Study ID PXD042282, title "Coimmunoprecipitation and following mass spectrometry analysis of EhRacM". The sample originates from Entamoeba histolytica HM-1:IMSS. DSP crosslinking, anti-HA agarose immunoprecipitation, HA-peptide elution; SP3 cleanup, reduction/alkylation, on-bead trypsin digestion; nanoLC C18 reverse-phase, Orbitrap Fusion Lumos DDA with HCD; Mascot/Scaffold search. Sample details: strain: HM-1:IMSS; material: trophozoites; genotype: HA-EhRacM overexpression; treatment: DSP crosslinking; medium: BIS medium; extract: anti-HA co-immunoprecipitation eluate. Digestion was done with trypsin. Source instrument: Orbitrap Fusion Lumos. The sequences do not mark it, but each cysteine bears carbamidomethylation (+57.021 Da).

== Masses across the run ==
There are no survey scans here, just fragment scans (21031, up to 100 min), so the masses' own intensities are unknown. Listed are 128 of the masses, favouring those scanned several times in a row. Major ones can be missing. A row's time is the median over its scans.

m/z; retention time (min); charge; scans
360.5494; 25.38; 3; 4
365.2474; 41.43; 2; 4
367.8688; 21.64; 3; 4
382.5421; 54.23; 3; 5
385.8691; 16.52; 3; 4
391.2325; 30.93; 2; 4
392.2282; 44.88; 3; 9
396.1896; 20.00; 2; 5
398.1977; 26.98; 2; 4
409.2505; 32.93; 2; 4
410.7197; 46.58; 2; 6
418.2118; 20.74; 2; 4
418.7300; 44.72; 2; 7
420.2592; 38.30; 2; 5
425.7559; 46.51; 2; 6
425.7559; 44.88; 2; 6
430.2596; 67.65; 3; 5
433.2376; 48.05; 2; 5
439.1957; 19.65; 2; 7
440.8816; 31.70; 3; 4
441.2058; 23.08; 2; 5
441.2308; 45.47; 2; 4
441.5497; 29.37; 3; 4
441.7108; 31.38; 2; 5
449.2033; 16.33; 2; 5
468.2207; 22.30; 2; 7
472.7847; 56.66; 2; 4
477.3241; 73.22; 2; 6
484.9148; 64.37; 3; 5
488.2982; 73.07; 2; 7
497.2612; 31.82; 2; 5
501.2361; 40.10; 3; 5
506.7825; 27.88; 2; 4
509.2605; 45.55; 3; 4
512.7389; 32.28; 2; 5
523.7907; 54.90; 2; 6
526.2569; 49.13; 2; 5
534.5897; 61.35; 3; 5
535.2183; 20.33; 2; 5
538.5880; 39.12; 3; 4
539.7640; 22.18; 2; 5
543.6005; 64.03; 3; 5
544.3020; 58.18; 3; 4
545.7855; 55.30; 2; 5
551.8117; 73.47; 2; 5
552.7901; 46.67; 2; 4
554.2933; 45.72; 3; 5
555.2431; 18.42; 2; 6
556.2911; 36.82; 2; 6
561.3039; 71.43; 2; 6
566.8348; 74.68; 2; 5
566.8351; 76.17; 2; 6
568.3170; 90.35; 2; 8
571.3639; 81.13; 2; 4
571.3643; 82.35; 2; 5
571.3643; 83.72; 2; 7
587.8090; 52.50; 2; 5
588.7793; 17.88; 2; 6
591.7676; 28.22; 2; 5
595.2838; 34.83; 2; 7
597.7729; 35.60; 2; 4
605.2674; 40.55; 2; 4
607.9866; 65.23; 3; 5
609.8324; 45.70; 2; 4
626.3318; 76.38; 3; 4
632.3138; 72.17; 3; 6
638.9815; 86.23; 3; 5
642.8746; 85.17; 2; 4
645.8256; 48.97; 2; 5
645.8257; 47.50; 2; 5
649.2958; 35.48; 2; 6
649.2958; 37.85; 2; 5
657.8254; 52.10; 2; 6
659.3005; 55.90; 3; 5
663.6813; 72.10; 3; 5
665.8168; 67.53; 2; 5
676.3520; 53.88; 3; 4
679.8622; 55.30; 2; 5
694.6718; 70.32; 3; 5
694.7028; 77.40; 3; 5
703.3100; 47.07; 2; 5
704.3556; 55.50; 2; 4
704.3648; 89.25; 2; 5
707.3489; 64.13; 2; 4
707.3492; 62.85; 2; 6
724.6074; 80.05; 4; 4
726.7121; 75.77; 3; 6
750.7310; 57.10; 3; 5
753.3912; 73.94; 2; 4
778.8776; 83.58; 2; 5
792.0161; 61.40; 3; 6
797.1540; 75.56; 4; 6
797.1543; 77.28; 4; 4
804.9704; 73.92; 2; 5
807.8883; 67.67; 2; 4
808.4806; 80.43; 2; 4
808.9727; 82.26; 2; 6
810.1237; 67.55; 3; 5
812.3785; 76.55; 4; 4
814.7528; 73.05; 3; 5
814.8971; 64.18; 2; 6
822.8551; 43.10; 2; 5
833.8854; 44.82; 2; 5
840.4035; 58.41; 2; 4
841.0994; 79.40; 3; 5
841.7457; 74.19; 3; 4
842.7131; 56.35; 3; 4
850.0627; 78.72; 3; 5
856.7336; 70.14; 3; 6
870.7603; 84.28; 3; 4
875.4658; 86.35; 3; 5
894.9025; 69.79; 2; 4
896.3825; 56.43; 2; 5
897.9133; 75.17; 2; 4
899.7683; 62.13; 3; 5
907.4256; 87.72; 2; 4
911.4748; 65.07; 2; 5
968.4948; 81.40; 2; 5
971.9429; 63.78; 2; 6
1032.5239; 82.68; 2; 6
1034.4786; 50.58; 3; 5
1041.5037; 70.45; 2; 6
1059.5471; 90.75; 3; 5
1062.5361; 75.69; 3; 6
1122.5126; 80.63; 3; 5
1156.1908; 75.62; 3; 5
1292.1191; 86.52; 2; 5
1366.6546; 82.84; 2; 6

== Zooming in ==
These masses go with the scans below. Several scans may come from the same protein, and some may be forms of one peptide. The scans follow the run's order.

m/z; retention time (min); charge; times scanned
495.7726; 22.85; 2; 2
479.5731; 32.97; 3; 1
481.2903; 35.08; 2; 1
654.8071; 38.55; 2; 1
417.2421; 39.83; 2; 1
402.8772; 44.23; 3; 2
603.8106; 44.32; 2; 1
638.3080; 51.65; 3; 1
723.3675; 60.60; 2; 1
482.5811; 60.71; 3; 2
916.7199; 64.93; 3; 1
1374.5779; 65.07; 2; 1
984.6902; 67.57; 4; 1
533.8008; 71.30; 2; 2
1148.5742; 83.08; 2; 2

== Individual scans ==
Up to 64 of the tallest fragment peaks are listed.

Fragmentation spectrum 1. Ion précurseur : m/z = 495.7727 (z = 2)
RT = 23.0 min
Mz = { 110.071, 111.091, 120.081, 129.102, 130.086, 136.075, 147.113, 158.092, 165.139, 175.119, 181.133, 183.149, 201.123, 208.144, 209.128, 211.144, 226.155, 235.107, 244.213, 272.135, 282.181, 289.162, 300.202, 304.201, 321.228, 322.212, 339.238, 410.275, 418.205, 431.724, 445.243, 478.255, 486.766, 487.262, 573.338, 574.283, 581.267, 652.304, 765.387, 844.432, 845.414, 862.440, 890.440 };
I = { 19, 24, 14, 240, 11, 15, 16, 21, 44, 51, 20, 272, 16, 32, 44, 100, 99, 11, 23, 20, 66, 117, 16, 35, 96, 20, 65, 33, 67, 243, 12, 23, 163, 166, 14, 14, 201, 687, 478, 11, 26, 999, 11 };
Candidates: {"KPIAYEGGR": "firm"}
Source protein: protein disulfide-isomerase (EHI_071590, C4MB38)
Matched peaks: immonium Y = 136.075; y1-NH3+ = 158.092; y1+ = 175.119; internal-PI-CO = 183.149; b2-H2O+ = 208.144; b2-NH3+ = 209.128; internal-PI = 211.144; b2+ = 226.155; internal-AY = 235.107; y3-NH3+ = 272.135; internal-PIA = 282.181; y3+ = 289.162; b3-H2O+ = 321.228; b3-NH3+ = 322.212; b3+ = 339.238; b4+ = 410.275; y4+ = 418.205; y8++ = 431.724; internal-PIAY = 445.243; p-H2O++ = 486.766; p-NH3++ = 487.262; b5+ = 573.338; internal-PIAYE = 574.283; y5+ = 581.267; y6+ = 652.304; y7+ = 765.387; y8-H2O+ = 844.432; y8-NH3+ = 845.414; y8+ = 862.440

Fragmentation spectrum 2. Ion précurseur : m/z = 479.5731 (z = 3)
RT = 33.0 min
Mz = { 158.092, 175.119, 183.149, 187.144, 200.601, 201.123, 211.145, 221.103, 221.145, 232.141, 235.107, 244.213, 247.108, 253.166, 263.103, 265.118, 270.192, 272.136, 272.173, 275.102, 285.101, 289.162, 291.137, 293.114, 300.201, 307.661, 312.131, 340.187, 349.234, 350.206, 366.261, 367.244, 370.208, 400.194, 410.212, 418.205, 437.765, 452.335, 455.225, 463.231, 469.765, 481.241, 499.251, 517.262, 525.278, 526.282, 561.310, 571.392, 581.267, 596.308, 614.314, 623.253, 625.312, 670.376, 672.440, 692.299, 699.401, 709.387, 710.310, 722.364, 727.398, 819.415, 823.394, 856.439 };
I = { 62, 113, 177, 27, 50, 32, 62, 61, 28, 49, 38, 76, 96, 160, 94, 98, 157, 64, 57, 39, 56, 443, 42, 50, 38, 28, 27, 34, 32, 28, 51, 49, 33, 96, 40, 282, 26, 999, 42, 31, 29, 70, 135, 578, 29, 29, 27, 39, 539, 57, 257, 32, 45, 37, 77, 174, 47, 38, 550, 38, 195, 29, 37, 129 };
Candidates: {"KGTTEPIEYEGGR": "firm"}
Source protein: protein disulfide-isomerase (EHI_071590, C4MB38)
Matched peaks: y1-NH3+ = 158.092; y1+ = 175.119; internal-PI-CO = 183.149; y4-H2O++ = 200.601; internal-PI = 211.145; y2+ = 232.141; internal-EY-CO = 265.118; y3-NH3+ = 272.136; internal-EY-H2O = 275.102; y3+ = 289.162; y5++ = 291.137; internal-EY = 293.114; b6++ = 307.661; internal-EPI = 340.187; b4-H2O+ = 370.208; y4-H2O+ = 400.194; y4+ = 418.205; b5-H2O+ = 499.251; b5+ = 517.262; y5+ = 581.267; b6-H2O+ = 596.308; b6+ = 614.314; y6-H2O+ = 692.299; a7+ = 699.401; b7-H2O+ = 709.387; y6+ = 710.310; b7+ = 727.398; y7+ = 823.394; b8+ = 856.439

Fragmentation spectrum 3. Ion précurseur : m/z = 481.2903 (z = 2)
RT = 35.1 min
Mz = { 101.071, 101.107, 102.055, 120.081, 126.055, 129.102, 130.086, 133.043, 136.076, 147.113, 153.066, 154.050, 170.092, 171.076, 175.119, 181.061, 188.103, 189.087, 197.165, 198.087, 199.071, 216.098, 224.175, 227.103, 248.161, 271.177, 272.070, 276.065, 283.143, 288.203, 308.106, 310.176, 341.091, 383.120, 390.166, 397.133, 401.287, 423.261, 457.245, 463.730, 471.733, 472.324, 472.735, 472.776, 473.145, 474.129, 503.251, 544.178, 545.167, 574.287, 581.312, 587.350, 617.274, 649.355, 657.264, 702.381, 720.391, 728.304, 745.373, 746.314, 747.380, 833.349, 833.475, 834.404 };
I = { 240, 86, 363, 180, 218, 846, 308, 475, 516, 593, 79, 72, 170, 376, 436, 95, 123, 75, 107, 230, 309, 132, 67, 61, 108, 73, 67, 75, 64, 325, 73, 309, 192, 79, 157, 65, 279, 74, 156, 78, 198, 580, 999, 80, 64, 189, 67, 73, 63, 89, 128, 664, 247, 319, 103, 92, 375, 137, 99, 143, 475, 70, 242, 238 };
Candidates: {"KLAPEYIK": "firm"}
Source protein: protein disulfide-isomerase (EHI_071590, C4MB38)
Matched peaks: a1+ = 101.107; immonium E = 102.055; y1-H2O+ = 129.102; y1-NH3+ = 130.086; immonium Y = 136.076; y1+ = 147.113; b2-H2O+ = 224.175; y3+ = 423.261; p-NH3++ = 472.776; y5+ = 649.355; b6+ = 702.381; y6+ = 720.391; y7+ = 833.475
Another precursor seems to contribute: QSCDALIR (2+), giving y1+ = 175.119; b2+ = 216.098; y2+ = 288.203; y3+ = 401.287; y4+ = 472.324; y5+ = 587.350; y6+ = 747.380

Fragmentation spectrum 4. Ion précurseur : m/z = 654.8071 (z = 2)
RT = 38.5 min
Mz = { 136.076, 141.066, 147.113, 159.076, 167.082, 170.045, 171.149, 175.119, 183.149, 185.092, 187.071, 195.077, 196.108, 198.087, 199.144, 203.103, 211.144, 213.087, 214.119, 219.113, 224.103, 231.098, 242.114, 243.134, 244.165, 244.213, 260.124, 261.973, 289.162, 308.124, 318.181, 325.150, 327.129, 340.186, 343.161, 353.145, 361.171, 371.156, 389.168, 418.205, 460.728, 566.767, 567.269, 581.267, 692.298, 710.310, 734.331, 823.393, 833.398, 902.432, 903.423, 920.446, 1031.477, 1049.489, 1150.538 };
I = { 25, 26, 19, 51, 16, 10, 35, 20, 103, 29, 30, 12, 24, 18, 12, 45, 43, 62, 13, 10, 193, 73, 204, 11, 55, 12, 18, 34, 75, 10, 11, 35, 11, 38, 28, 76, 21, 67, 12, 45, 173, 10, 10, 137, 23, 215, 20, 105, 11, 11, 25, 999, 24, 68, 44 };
Against scan 2, this peptide measures about 128.10 Da lighter. Shared peaks include scan 2's y1+, y3+, y4+, y5+, y6+ and y7+. Moved by the same mass: that scan's b5+ to 389.168 (b4+ here).
Candidates: {"GTTEPIEYEGGR": "firm"}
Source protein: protein disulfide-isomerase (EHI_071590, C4MB38)
Matched peaks: immonium Y = 136.076; b2-H2O+ = 141.066; b2+ = 159.076; y1+ = 175.119; internal-PI-CO = 183.149; internal-TT-H2O = 185.092; internal-EG = 187.071; internal-TT = 203.103; internal-PI = 211.144; internal-TE-H2O = 213.087; internal-TE = 231.098; b3-H2O+ = 242.114; internal-IE = 243.134; b3+ = 260.124; y3+ = 289.162; internal-EPI = 340.186; a4+ = 361.171; b4-H2O+ = 371.156; b4+ = 389.168; y4+ = 418.205; y8++ = 460.728; y10-H2O++ = 566.767; y10-H2O++ M+1 = 567.269; y5+ = 581.267; y6-H2O+ = 692.298; y6+ = 710.310; y7+ = 823.393; y8-H2O+ = 902.432; y8-NH3+ = 903.423; y8+ = 920.446; y9-H2O+ = 1031.477; y9+ = 1049.489; y10+ = 1150.538

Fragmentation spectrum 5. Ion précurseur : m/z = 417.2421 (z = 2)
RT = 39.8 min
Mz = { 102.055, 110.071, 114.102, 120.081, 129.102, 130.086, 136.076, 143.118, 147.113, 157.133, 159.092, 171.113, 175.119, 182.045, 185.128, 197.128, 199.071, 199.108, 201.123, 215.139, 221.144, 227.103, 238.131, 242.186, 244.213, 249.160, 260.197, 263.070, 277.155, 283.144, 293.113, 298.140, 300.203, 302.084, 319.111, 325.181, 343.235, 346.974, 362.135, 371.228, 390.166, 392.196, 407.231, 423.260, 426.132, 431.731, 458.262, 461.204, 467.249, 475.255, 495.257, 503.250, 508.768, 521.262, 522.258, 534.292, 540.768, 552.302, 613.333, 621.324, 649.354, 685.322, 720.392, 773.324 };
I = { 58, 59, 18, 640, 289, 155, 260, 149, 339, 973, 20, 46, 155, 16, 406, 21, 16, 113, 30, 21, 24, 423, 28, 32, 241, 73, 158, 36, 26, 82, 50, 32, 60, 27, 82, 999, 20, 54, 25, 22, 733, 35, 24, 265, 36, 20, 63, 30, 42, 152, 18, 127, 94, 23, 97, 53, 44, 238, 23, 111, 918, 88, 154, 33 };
Against scan 3, this peptide measures about 128.10 Da lighter. Recurring here: that scan's y1+, y3+, y5+ and y6+.
Candidates: {"LAPEYIK": "firm"}
Source protein: protein disulfide-isomerase (EHI_071590, C4MB38)
Matched peaks: immonium E = 102.055; y1-H2O+ = 129.102; y1-NH3+ = 130.086; immonium Y = 136.076; y1+ = 147.113; a2+ = 157.133; b2+ = 185.128; internal-PE-CO = 199.108; internal-PE = 227.103; y2-H2O+ = 242.186; internal-YI-CO = 249.160; y2+ = 260.197; internal-YI = 277.155; internal-EY = 293.113; internal-APE = 298.140; y5++ = 325.181; internal-PEY = 390.166; y3+ = 423.260; internal-APEY = 461.204; internal-PEYI = 503.250; y4-H2O+ = 534.292; y4+ = 552.302; y5+ = 649.354; y6+ = 720.392

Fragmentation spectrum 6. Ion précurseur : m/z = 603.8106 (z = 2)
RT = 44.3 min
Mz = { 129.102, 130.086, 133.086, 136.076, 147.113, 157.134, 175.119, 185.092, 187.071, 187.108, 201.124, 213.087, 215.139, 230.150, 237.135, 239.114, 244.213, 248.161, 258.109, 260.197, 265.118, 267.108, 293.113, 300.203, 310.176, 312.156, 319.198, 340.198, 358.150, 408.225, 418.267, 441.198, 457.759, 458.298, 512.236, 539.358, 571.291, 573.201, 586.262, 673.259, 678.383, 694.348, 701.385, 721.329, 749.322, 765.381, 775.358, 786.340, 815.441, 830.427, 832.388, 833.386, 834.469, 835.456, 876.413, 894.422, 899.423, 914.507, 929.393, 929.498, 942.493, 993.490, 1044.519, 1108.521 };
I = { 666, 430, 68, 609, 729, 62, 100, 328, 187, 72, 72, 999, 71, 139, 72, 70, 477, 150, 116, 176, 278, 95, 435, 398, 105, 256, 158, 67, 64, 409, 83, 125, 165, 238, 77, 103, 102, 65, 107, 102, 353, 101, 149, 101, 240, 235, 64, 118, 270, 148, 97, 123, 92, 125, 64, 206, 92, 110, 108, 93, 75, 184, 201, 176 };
Candidates: {"YEVHGYPTLK": "firm"}
Source protein: protein disulfide-isomerase (EHI_071590, C4MB38)
Matched peaks: y1-H2O+ = 129.102; y1-NH3+ = 130.086; immonium Y = 136.076; y1+ = 147.113; y2+ = 260.197; a2+ = 265.118; b2+ = 293.113; internal-HGY = 358.150; y7++ = 408.225; y8++ = 457.759; y4+ = 458.298; b5+ = 586.262; y6+ = 678.383; a6+ = 721.329; b6+ = 749.322; y7+ = 815.441; y8+ = 914.507

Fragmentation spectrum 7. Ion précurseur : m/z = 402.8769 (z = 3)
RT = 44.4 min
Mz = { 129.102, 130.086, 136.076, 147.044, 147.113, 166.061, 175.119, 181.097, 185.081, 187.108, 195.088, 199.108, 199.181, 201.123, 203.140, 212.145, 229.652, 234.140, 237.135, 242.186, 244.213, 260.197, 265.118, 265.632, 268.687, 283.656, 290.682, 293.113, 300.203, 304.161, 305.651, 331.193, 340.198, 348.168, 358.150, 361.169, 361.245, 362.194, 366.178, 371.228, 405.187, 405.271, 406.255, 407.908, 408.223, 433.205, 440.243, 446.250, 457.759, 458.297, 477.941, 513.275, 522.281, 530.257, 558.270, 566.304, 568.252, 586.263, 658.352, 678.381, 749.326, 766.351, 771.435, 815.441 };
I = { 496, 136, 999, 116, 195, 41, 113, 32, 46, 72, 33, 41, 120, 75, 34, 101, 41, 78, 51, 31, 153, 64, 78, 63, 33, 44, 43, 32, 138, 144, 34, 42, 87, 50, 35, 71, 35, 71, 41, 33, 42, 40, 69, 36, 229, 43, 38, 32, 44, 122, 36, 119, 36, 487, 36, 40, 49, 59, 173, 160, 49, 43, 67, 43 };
The same neutral mass as scan 6, in a different charge state and at about the same time. Recurring here: scan 6's b6+, y1+, y2+, y4+, y6+, y7+, y7++ and y8++.
Candidates: {"YEVHGYPTLK": "firm"}
Source protein: protein disulfide-isomerase (EHI_071590, C4MB38)
Matched peaks: y1-H2O+ = 129.102; y1-NH3+ = 130.086; immonium Y = 136.076; y1+ = 147.113; y4++ = 229.652; y2-H2O+ = 242.186; y2+ = 260.197; a2+ = 265.118; b2+ = 293.113; internal-EVH-H2O = 348.168; internal-HGY = 358.150; y3+ = 361.245; internal-EVH = 366.178; y7++ = 408.223; y8++ = 457.759; y4+ = 458.297; y9-H2O++ = 513.275; y9++ = 522.281; a5+ = 558.270; b5-H2O+ = 568.252; b5+ = 586.263; y6+ = 678.381; b6+ = 749.326; y7+ = 815.441

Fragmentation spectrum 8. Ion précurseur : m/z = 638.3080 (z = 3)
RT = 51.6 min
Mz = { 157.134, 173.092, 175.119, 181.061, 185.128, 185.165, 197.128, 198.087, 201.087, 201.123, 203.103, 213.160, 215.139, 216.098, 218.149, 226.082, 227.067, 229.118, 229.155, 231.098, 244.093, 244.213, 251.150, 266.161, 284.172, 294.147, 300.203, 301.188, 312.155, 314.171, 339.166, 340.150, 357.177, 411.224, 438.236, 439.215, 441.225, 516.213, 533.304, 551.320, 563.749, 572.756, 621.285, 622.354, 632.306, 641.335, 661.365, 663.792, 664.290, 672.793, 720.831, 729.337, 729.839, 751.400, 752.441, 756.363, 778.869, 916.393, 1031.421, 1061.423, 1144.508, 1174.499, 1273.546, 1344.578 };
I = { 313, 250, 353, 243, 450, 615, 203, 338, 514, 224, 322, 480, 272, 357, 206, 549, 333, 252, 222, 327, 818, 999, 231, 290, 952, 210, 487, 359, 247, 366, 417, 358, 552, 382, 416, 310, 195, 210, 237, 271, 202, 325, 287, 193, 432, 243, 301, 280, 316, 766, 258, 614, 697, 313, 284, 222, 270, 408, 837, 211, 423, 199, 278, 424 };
Candidates: {"QDIVIAELDCDNKDHK": "firm"}
Source protein: protein disulfide-isomerase (EHI_071590, C4MB38)
Matched peaks: internal-IA-CO = 157.134; internal-AE-CO = 173.092; internal-IA = 185.128; internal-IV-CO = 185.165; internal-AE = 201.087; internal-DI-CO = 201.123; internal-IV = 213.160; a2+ = 216.098; b2-H2O+ = 226.082; b2-NH3+ = 227.067; internal-DI = 229.118; b2+ = 244.093; y2-H2O+ = 266.161; y2+ = 284.172; internal-IAE = 314.171; b3-H2O+ = 339.166; b3-NH3+ = 340.150; b3+ = 357.177; b4-H2O+ = 438.236; b4-NH3+ = 439.215; y8++ = 516.213; b5-H2O+ = 551.320; y9-H2O++ = 563.749; y9++ = 572.756; b6-H2O+ = 622.354; p-H2O+++ = 632.306; y5+ = 641.335; y11-H2O++ = 663.792; y11-H2O++ M+1 = 664.290; y11++ = 672.793; y12-NH3++ = 720.831; y12++ = 729.337; y12++ M+1 = 729.839; b7-H2O+ = 751.400; y6+ = 756.363; y13++ = 778.869; y7+ = 916.393; y8+ = 1031.421; y9+ = 1144.508; y10+ = 1273.546; y11+ = 1344.578

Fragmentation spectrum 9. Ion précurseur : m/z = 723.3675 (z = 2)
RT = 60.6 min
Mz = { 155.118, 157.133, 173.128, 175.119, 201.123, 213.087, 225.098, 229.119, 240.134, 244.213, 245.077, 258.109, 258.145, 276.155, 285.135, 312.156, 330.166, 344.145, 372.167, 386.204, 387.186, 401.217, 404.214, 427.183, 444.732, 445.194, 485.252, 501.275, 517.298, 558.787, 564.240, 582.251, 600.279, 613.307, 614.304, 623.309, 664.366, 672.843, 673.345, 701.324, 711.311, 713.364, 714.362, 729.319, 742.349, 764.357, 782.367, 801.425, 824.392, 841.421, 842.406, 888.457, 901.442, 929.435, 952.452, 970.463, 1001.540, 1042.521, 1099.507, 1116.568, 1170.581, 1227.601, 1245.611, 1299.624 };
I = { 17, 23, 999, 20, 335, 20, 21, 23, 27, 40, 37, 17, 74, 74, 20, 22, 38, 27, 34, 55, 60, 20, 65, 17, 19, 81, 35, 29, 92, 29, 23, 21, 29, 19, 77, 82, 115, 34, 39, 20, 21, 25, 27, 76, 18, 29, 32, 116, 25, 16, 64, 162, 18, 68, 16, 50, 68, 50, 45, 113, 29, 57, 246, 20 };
Candidates: {"TVEDLSHFIQEK": "firm"}
Source protein: protein disulfide-isomerase (EHI_071590, C4MB38)
Matched peaks: a2+ = 173.128; b2+ = 201.123; internal-SH = 225.098; internal-VE = 229.119; internal-ED = 245.077; internal-QE = 258.109; y2-H2O+ = 258.145; y2+ = 276.155; internal-HF = 285.135; b3-H2O+ = 312.156; b3+ = 330.166; internal-VED = 344.145; internal-SHF = 372.167; y3-H2O+ = 386.204; y3-NH3+ = 387.186; y6++ = 401.217; y3+ = 404.214; b4-H2O+ = 427.183; y7++ = 444.732; b4+ = 445.194; internal-LSHF = 485.252; y8++ = 501.275; y4+ = 517.298; y9++ = 558.787; y10-H2O++ = 614.304; y10++ = 623.309; y5+ = 664.366; y11++ = 672.843; y11++ M+1 = 673.345; p-H2O++ = 714.362; b7-H2O+ = 764.357; b7+ = 782.367; y6+ = 801.425; y7+ = 888.457; a8+ = 901.442; b8+ = 929.435; y8+ = 1001.540; b9+ = 1042.521; y9+ = 1116.568; b10+ = 1170.581; y10-H2O+ = 1227.601; y10+ = 1245.611; b11+ = 1299.624

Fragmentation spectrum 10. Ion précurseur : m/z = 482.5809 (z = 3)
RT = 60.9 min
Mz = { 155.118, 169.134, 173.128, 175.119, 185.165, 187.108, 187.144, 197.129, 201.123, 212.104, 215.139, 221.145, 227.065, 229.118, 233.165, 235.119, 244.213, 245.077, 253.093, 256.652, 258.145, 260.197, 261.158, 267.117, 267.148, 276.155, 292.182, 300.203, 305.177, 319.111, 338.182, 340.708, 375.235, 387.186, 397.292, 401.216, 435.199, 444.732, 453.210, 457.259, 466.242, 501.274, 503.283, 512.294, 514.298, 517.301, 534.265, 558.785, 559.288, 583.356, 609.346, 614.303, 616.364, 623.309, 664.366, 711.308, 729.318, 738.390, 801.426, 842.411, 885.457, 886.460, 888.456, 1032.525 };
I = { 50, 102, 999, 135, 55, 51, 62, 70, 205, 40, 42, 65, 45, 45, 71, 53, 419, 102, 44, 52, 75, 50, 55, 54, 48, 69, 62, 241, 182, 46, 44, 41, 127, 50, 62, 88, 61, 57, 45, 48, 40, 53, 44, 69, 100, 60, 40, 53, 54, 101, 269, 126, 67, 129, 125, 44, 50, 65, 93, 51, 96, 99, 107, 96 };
The same neutral mass as scan 9, in a different charge state and at about the same time. Recurring here: scan 9's y5+, y6+, y6++, y7+, y7++, y8++, y9++ and y10++.
Candidates: {"TVEDLSHFIQEK": "firm"}
Source protein: protein disulfide-isomerase (EHI_071590, C4MB38)
Matched peaks: a2+ = 173.128; b2+ = 201.123; y2-H2O+ = 258.145; y2+ = 276.155; internal-LSH = 338.182; y3-NH3+ = 387.186; y6++ = 401.216; y7++ = 444.732; internal-DLSH = 453.210; y8++ = 501.274; y4+ = 517.301; y9++ = 558.785; y9++ M+1 = 559.288; y10-H2O++ = 614.303; y10++ = 623.309; y5+ = 664.366; y6+ = 801.426; y7+ = 888.456

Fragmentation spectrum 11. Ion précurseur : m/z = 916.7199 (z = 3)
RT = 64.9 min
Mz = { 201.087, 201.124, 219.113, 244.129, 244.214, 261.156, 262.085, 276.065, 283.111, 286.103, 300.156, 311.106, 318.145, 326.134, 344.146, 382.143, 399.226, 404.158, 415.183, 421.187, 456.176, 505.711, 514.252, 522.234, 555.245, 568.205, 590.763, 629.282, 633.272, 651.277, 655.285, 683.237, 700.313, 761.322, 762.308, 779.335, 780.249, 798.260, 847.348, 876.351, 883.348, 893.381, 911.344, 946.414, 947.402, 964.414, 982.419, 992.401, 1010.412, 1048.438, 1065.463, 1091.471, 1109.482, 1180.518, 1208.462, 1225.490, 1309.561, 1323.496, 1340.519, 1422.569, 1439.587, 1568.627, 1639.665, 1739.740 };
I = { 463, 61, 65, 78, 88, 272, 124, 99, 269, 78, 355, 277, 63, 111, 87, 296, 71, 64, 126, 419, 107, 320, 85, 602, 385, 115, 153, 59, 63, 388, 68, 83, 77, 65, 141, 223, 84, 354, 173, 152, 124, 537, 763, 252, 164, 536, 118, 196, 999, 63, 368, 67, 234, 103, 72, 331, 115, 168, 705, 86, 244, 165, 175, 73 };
Candidates: {"M(+15.99)YAGEDDLVVAEVDCTANQETCNK": "firm"}
Source protein: protein disulfide-isomerase (EHI_071590, C4MB38)
Matched peaks: internal-AE = 201.087; y2-NH3+ = 244.129; y2+ = 261.156; internal-CT = 262.085; internal-DC = 276.065; a2+ = 283.111; internal-VAE = 300.156; b2+ = 311.106; b3-CH4SO+ = 318.145; internal-DDL = 344.146; b3+ = 382.143; internal-VVAE = 399.226; y3-NH3+ = 404.158; internal-AEVD = 415.183; y3+ = 421.187; y4+ = 522.234; b5+ = 568.205; y5-H2O+ = 633.272; y5+ = 651.277; b6+ = 683.237; y6-H2O+ = 761.322; y6-NH3+ = 762.308; y6+ = 779.335; b7-H2O+ = 780.249; b7+ = 798.260; b8-CH4SO+ = 847.348; y7-NH3+ = 876.351; a8+ = 883.348; y7+ = 893.381; b8+ = 911.344; b9-CH4SO+ = 946.414; y8+ = 964.414; a9+ = 982.419; b9-H2O+ = 992.401; b9+ = 1010.412; y9-NH3+ = 1048.438; y9+ = 1065.463; b10-H2O+ = 1091.471; b10+ = 1109.482; b11+ = 1180.518; y10-NH3+ = 1208.462; y10+ = 1225.490; b12+ = 1309.561; y11-NH3+ = 1323.496; y11+ = 1340.519; y12-NH3+ = 1422.569; y12+ = 1439.587; y13+ = 1568.627; y14+ = 1639.665

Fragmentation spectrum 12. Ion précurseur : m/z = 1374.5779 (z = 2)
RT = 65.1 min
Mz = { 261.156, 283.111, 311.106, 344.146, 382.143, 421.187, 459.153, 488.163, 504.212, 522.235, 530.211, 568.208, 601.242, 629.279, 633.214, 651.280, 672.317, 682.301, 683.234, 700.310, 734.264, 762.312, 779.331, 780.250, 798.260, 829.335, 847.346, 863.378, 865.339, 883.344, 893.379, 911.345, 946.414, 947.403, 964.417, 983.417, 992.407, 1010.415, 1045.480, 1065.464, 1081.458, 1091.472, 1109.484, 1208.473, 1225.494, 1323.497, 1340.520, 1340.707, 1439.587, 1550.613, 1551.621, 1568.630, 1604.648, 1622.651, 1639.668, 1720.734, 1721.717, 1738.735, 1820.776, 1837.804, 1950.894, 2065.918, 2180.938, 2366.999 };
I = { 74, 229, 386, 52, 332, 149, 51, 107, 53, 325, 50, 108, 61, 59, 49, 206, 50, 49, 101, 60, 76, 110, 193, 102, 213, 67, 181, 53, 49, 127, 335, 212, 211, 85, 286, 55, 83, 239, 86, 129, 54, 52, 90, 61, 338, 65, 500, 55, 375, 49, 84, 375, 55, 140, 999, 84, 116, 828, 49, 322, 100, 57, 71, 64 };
The same neutral mass as scan 11, in a different charge state and at about the same time. Recurring here: scan 11's y7+, y8+, y9+, y10+, y11+, y12+, y13+ and y14+.
Candidates: {"M(+15.99)YAGEDDLVVAEVDCTANQETCNK": "firm"}
Source protein: protein disulfide-isomerase (EHI_071590, C4MB38)
Matched peaks: y2+ = 261.156; a2+ = 283.111; b2+ = 311.106; internal-DDL = 344.146; b3+ = 382.143; y3+ = 421.187; b5-CH4SO+ = 504.212; y4+ = 522.235; b5+ = 568.208; y5+ = 651.280; b6+ = 683.234; b7-CH4SO+ = 734.264; y6-NH3+ = 762.312; y6+ = 779.331; b7-H2O+ = 780.250; b7+ = 798.260; b8-CH4SO+ = 847.346; y7+ = 893.379; b8+ = 911.345; y8-H2O+ = 946.414; y8+ = 964.417; b9-H2O+ = 992.407; b9+ = 1010.415; b10-CH4SO+ = 1045.480; y9+ = 1065.464; b10-H2O+ = 1091.472; b10+ = 1109.484; y10-NH3+ = 1208.473; y10+ = 1225.494; y11-NH3+ = 1323.497; y11+ = 1340.520; y12+ = 1439.587; y13-H2O+ = 1550.613; y13-H2O+ M+1 = 1551.621; y13+ = 1568.630; y14-NH3+ = 1622.651; y14+ = 1639.668; y15-H2O+ = 1720.734; y15-NH3+ = 1721.717; y15+ = 1738.735; y16-NH3+ = 1820.776; y16+ = 1837.804; y17+ = 1950.894; y18+ = 2065.918; y19+ = 2180.938; y21+ = 2366.999

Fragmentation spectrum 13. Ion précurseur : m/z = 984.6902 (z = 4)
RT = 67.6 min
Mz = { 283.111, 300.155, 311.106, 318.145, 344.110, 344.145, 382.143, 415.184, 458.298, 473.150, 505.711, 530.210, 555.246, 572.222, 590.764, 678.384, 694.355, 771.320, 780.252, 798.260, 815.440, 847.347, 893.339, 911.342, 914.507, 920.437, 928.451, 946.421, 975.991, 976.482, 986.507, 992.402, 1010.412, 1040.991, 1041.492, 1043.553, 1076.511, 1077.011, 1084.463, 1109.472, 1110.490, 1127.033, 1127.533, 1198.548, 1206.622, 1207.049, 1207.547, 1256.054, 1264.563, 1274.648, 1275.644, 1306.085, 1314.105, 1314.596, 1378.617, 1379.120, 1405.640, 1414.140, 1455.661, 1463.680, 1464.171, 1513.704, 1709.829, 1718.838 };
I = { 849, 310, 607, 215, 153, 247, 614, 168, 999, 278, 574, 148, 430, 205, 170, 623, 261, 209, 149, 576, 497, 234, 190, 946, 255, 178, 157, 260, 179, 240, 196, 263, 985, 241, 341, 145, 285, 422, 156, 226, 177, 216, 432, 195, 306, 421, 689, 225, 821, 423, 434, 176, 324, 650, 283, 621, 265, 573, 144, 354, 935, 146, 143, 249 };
Compared with scan 12, this peptide measures about 1187.59 Da heavier. Recurring here: that scan's b2+, b3+, b7+, b8+, b9+ and b10+. Moved by the same mass: that scan's y4+ to 1709.829 (y14+ here).
Candidates: {"M(+15.99)YAGEDDLVVAEVDCTANQETCNKYEVHGYPTLK": "firm"}
Source protein: protein disulfide-isomerase (EHI_071590, C4MB38)
Matched peaks: a2+ = 283.111; internal-VAE = 300.155; b2+ = 311.106; b3-CH4SO+ = 318.145; internal-DDL = 344.145; b3+ = 382.143; internal-AEVD = 415.184; y4+ = 458.298; y6+ = 678.384; b7-H2O+ = 780.252; b7+ = 798.260; y7+ = 815.440; b8-CH4SO+ = 847.347; b8-H2O+ = 893.339; b8+ = 911.342; y8+ = 914.507; b9-CH4SO+ = 946.421; b9-H2O+ = 992.402; b9+ = 1010.412; y17++ = 1040.991; y17++ M+1 = 1041.492; y9+ = 1043.553; y18++ = 1076.511; y18++ M+1 = 1077.011; b10+ = 1109.472; y19++ = 1127.033; y19++ M+1 = 1127.533; y10+ = 1206.622; y20++ = 1207.049; y20++ M+1 = 1207.547; y21-NH3++ = 1256.054; y21++ = 1264.563; y22++ = 1314.105; y22++ M+1 = 1314.596; y23++ = 1378.617; y23++ M+1 = 1379.120; y24++ = 1414.140; y25++ = 1463.680; y25++ M+1 = 1464.171; y14+ = 1709.829

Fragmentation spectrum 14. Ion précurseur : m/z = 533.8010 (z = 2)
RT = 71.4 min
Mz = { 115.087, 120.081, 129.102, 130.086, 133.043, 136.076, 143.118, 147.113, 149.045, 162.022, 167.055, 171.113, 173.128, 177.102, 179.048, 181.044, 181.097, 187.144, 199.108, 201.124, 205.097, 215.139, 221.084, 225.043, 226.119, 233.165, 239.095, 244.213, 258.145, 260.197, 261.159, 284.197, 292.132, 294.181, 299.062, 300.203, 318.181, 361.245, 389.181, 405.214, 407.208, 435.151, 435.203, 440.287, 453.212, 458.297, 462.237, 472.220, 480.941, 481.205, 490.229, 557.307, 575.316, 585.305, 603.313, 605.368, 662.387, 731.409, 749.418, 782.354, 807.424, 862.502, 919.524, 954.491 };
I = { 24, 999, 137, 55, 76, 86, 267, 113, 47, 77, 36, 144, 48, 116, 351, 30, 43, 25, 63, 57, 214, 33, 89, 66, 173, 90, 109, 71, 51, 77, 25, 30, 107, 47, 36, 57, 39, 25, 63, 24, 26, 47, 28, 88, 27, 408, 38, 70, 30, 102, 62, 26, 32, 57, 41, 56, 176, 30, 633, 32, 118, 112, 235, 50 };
Candidates: {"FGISGFPTLK": "firm"}
Source protein: protein disulfide-isomerase (EHI_071590, C4MB38)
Matched peaks: immonium F = 120.081; y1-H2O+ = 129.102; y1-NH3+ = 130.086; internal-GI-CO = 143.118; y1+ = 147.113; internal-GI = 171.113; internal-IS-CO = 173.128; a2+ = 177.102; internal-PT-H2O = 181.097; internal-TL-CO = 187.144; internal-PT = 199.108; internal-IS = 201.124; b2+ = 205.097; internal-TL = 215.139; internal-GIS = 258.145; y2+ = 260.197; internal-SGF = 292.132; y5-H2O++ = 294.181; b3+ = 318.181; y3+ = 361.245; internal-SGFP = 389.181; b4+ = 405.214; y4-H2O+ = 440.287; y4+ = 458.297; b5+ = 462.237; y5+ = 605.368; y6+ = 662.387; y7-H2O+ = 731.409; y7+ = 749.418; y8+ = 862.502; y9+ = 919.524

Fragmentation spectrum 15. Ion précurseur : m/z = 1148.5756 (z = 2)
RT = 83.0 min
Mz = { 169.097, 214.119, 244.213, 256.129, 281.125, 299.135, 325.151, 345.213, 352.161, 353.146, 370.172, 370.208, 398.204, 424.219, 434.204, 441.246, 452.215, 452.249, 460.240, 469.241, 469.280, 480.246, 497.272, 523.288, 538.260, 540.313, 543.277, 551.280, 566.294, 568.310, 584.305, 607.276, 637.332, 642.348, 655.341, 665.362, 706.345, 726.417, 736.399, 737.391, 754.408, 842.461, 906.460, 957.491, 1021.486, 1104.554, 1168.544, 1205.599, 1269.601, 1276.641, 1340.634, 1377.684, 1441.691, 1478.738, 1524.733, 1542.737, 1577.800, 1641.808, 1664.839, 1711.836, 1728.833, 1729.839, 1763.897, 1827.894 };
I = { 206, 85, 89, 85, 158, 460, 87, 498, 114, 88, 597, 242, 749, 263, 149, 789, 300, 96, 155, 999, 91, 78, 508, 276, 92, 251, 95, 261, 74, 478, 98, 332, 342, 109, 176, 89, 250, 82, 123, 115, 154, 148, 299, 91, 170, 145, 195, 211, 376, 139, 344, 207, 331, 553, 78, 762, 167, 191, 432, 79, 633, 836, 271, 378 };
Candidates: {"APSNVVSVTTATFDSIVM(+15.99)DPTK": "firm"}
Source protein: protein disulfide-isomerase (EHI_071590, C4MB38)
Matched peaks: b2+ = 169.097; internal-NV = 214.119; b3+ = 256.129; internal-PSN-H2O = 281.125; internal-PSN = 299.135; y3+ = 345.213; b4-H2O+ = 352.161; b4-NH3+ = 353.146; b4+ = 370.172; internal-PSNV = 398.204; a5+ = 441.246; b5-NH3+ = 452.215; y4+ = 460.240; b5+ = 469.241; internal-PSNVV = 497.272; a6+ = 540.313; y5-CH4SO+ = 543.277; b6-NH3+ = 551.280; b6+ = 568.310; internal-PSNVVS = 584.305; y5+ = 607.276; b7-H2O+ = 637.332; y6-CH4SO+ = 642.348; b7+ = 655.341; y6+ = 706.345; a8+ = 726.417; b8-H2O+ = 736.399; b8+ = 754.408; y8-CH4SO+ = 842.461; y8+ = 906.460; y9-CH4SO+ = 957.491; y9+ = 1021.486; y10-CH4SO+ = 1104.554; y11-CH4SO+ = 1205.599; y11+ = 1269.601; y12-CH4SO+ = 1276.641; y12+ = 1340.634; y13-CH4SO+ = 1377.684; y13+ = 1441.691; y14-CH4SO+ = 1478.738; y14-H2O+ = 1524.733; y14+ = 1542.737; y15-CH4SO+ = 1577.800; y15+ = 1641.808; y16-CH4SO+ = 1664.839; y16+ = 1728.833; y16+ M+1 = 1729.839; y17-CH4SO+ = 1763.897; y17+ = 1827.894

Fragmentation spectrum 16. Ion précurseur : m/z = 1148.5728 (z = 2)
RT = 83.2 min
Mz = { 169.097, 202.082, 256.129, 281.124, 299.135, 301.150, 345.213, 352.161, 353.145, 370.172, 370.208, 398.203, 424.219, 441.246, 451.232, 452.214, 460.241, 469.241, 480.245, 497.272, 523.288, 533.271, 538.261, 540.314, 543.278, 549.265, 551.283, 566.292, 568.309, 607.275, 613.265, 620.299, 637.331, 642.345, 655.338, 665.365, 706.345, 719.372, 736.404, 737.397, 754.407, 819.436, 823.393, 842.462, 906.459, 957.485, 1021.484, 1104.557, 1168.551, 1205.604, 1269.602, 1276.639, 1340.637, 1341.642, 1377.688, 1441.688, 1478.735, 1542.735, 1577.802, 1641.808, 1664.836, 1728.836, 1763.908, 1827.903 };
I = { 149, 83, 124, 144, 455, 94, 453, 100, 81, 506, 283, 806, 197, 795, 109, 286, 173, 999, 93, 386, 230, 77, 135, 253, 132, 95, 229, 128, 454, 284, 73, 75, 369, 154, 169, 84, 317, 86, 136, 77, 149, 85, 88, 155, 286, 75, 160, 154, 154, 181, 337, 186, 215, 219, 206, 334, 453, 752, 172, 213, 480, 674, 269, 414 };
Same precursor as scan 15 and at about the same time. The peaks in common include that scan's y9+, y11+, y12+, y13+, y14+, y15+, y16+ and y17+.
Candidates: {"APSNVVSVTTATFDSIVM(+15.99)DPTK": "firm"}
Source protein: protein disulfide-isomerase (EHI_071590, C4MB38)
Matched peaks: b2+ = 169.097; internal-SN = 202.082; b3+ = 256.129; internal-PSN-H2O = 281.124; internal-PSN = 299.135; internal-SNV = 301.150; y3+ = 345.213; b4-H2O+ = 352.161; b4-NH3+ = 353.145; b4+ = 370.172; internal-PSNV = 398.203; a5+ = 441.246; b5-H2O+ = 451.232; b5-NH3+ = 452.214; y4+ = 460.241; b5+ = 469.241; internal-PSNVV = 497.272; a6+ = 540.314; y5-CH4SO+ = 543.278; b6-NH3+ = 551.283; b6+ = 568.309; y5+ = 607.275; b7-H2O+ = 637.331; y6-CH4SO+ = 642.345; b7+ = 655.338; y6+ = 706.345; b8-H2O+ = 736.404; b8+ = 754.407; y7+ = 819.436; y8-CH4SO+ = 842.462; y8+ = 906.459; y9-CH4SO+ = 957.485; y9+ = 1021.484; y10-CH4SO+ = 1104.557; y10+ = 1168.551; y11-CH4SO+ = 1205.604; y11+ = 1269.602; y12-CH4SO+ = 1276.639; y12+ = 1340.637; y12+ M+1 = 1341.642; y13-CH4SO+ = 1377.688; y13+ = 1441.688; y14-CH4SO+ = 1478.735; y14+ = 1542.735; y15-CH4SO+ = 1577.802; y15+ = 1641.808; y16-CH4SO+ = 1664.836; y16+ = 1728.836; y17-CH4SO+ = 1763.908; y17+ = 1827.903

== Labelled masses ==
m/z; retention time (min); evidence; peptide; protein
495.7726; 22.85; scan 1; KPIAYEGGR; protein disulfide-isomerase (C4MB38)
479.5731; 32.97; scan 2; KGTTEPIEYEGGR; protein disulfide-isomerase (C4MB38)
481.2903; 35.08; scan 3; KLAPEYIK; protein disulfide-isomerase (C4MB38)
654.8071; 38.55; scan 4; GTTEPIEYEGGR; protein disulfide-isomerase (C4MB38)
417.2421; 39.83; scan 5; LAPEYIK; protein disulfide-isomerase (C4MB38)
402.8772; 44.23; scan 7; YEVHGYPTLK; protein disulfide-isomerase (C4MB38)
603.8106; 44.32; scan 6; YEVHGYPTLK; protein disulfide-isomerase (C4MB38)
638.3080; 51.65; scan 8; QDIVIAELDCDNKDHK; protein disulfide-isomerase (C4MB38)
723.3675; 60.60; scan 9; TVEDLSHFIQEK; protein disulfide-isomerase (C4MB38)
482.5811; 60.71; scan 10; TVEDLSHFIQEK; protein disulfide-isomerase (C4MB38)
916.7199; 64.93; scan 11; M(+15.99)YAGEDDLVVAEVDCTANQETCNK; protein disulfide-isomerase (C4MB38)
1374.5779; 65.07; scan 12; M(+15.99)YAGEDDLVVAEVDCTANQETCNK; protein disulfide-isomerase (C4MB38)
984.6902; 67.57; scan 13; M(+15.99)YAGEDDLVVAEVDCTANQETCNKYEVHGYPTLK; protein disulfide-isomerase (C4MB38)
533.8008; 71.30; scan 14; FGISGFPTLK; protein disulfide-isomerase (C4MB38)
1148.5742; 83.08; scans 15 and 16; APSNVVSVTTATFDSIVM(+15.99)DPTK; protein disulfide-isomerase (C4MB38)

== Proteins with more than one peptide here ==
- Scans 1, 2, 3, 4, 5, 6, 7, 8, 9, 10, 11, 12, 13, 14, 15 and 16: 12 peptides of protein disulfide-isomerase (EHI_071590, C4MB38). These scans cover residues 80-87, 96-111, 117-126, 130-154, 159-180, 207-240 and 249-257 of its 368 residues.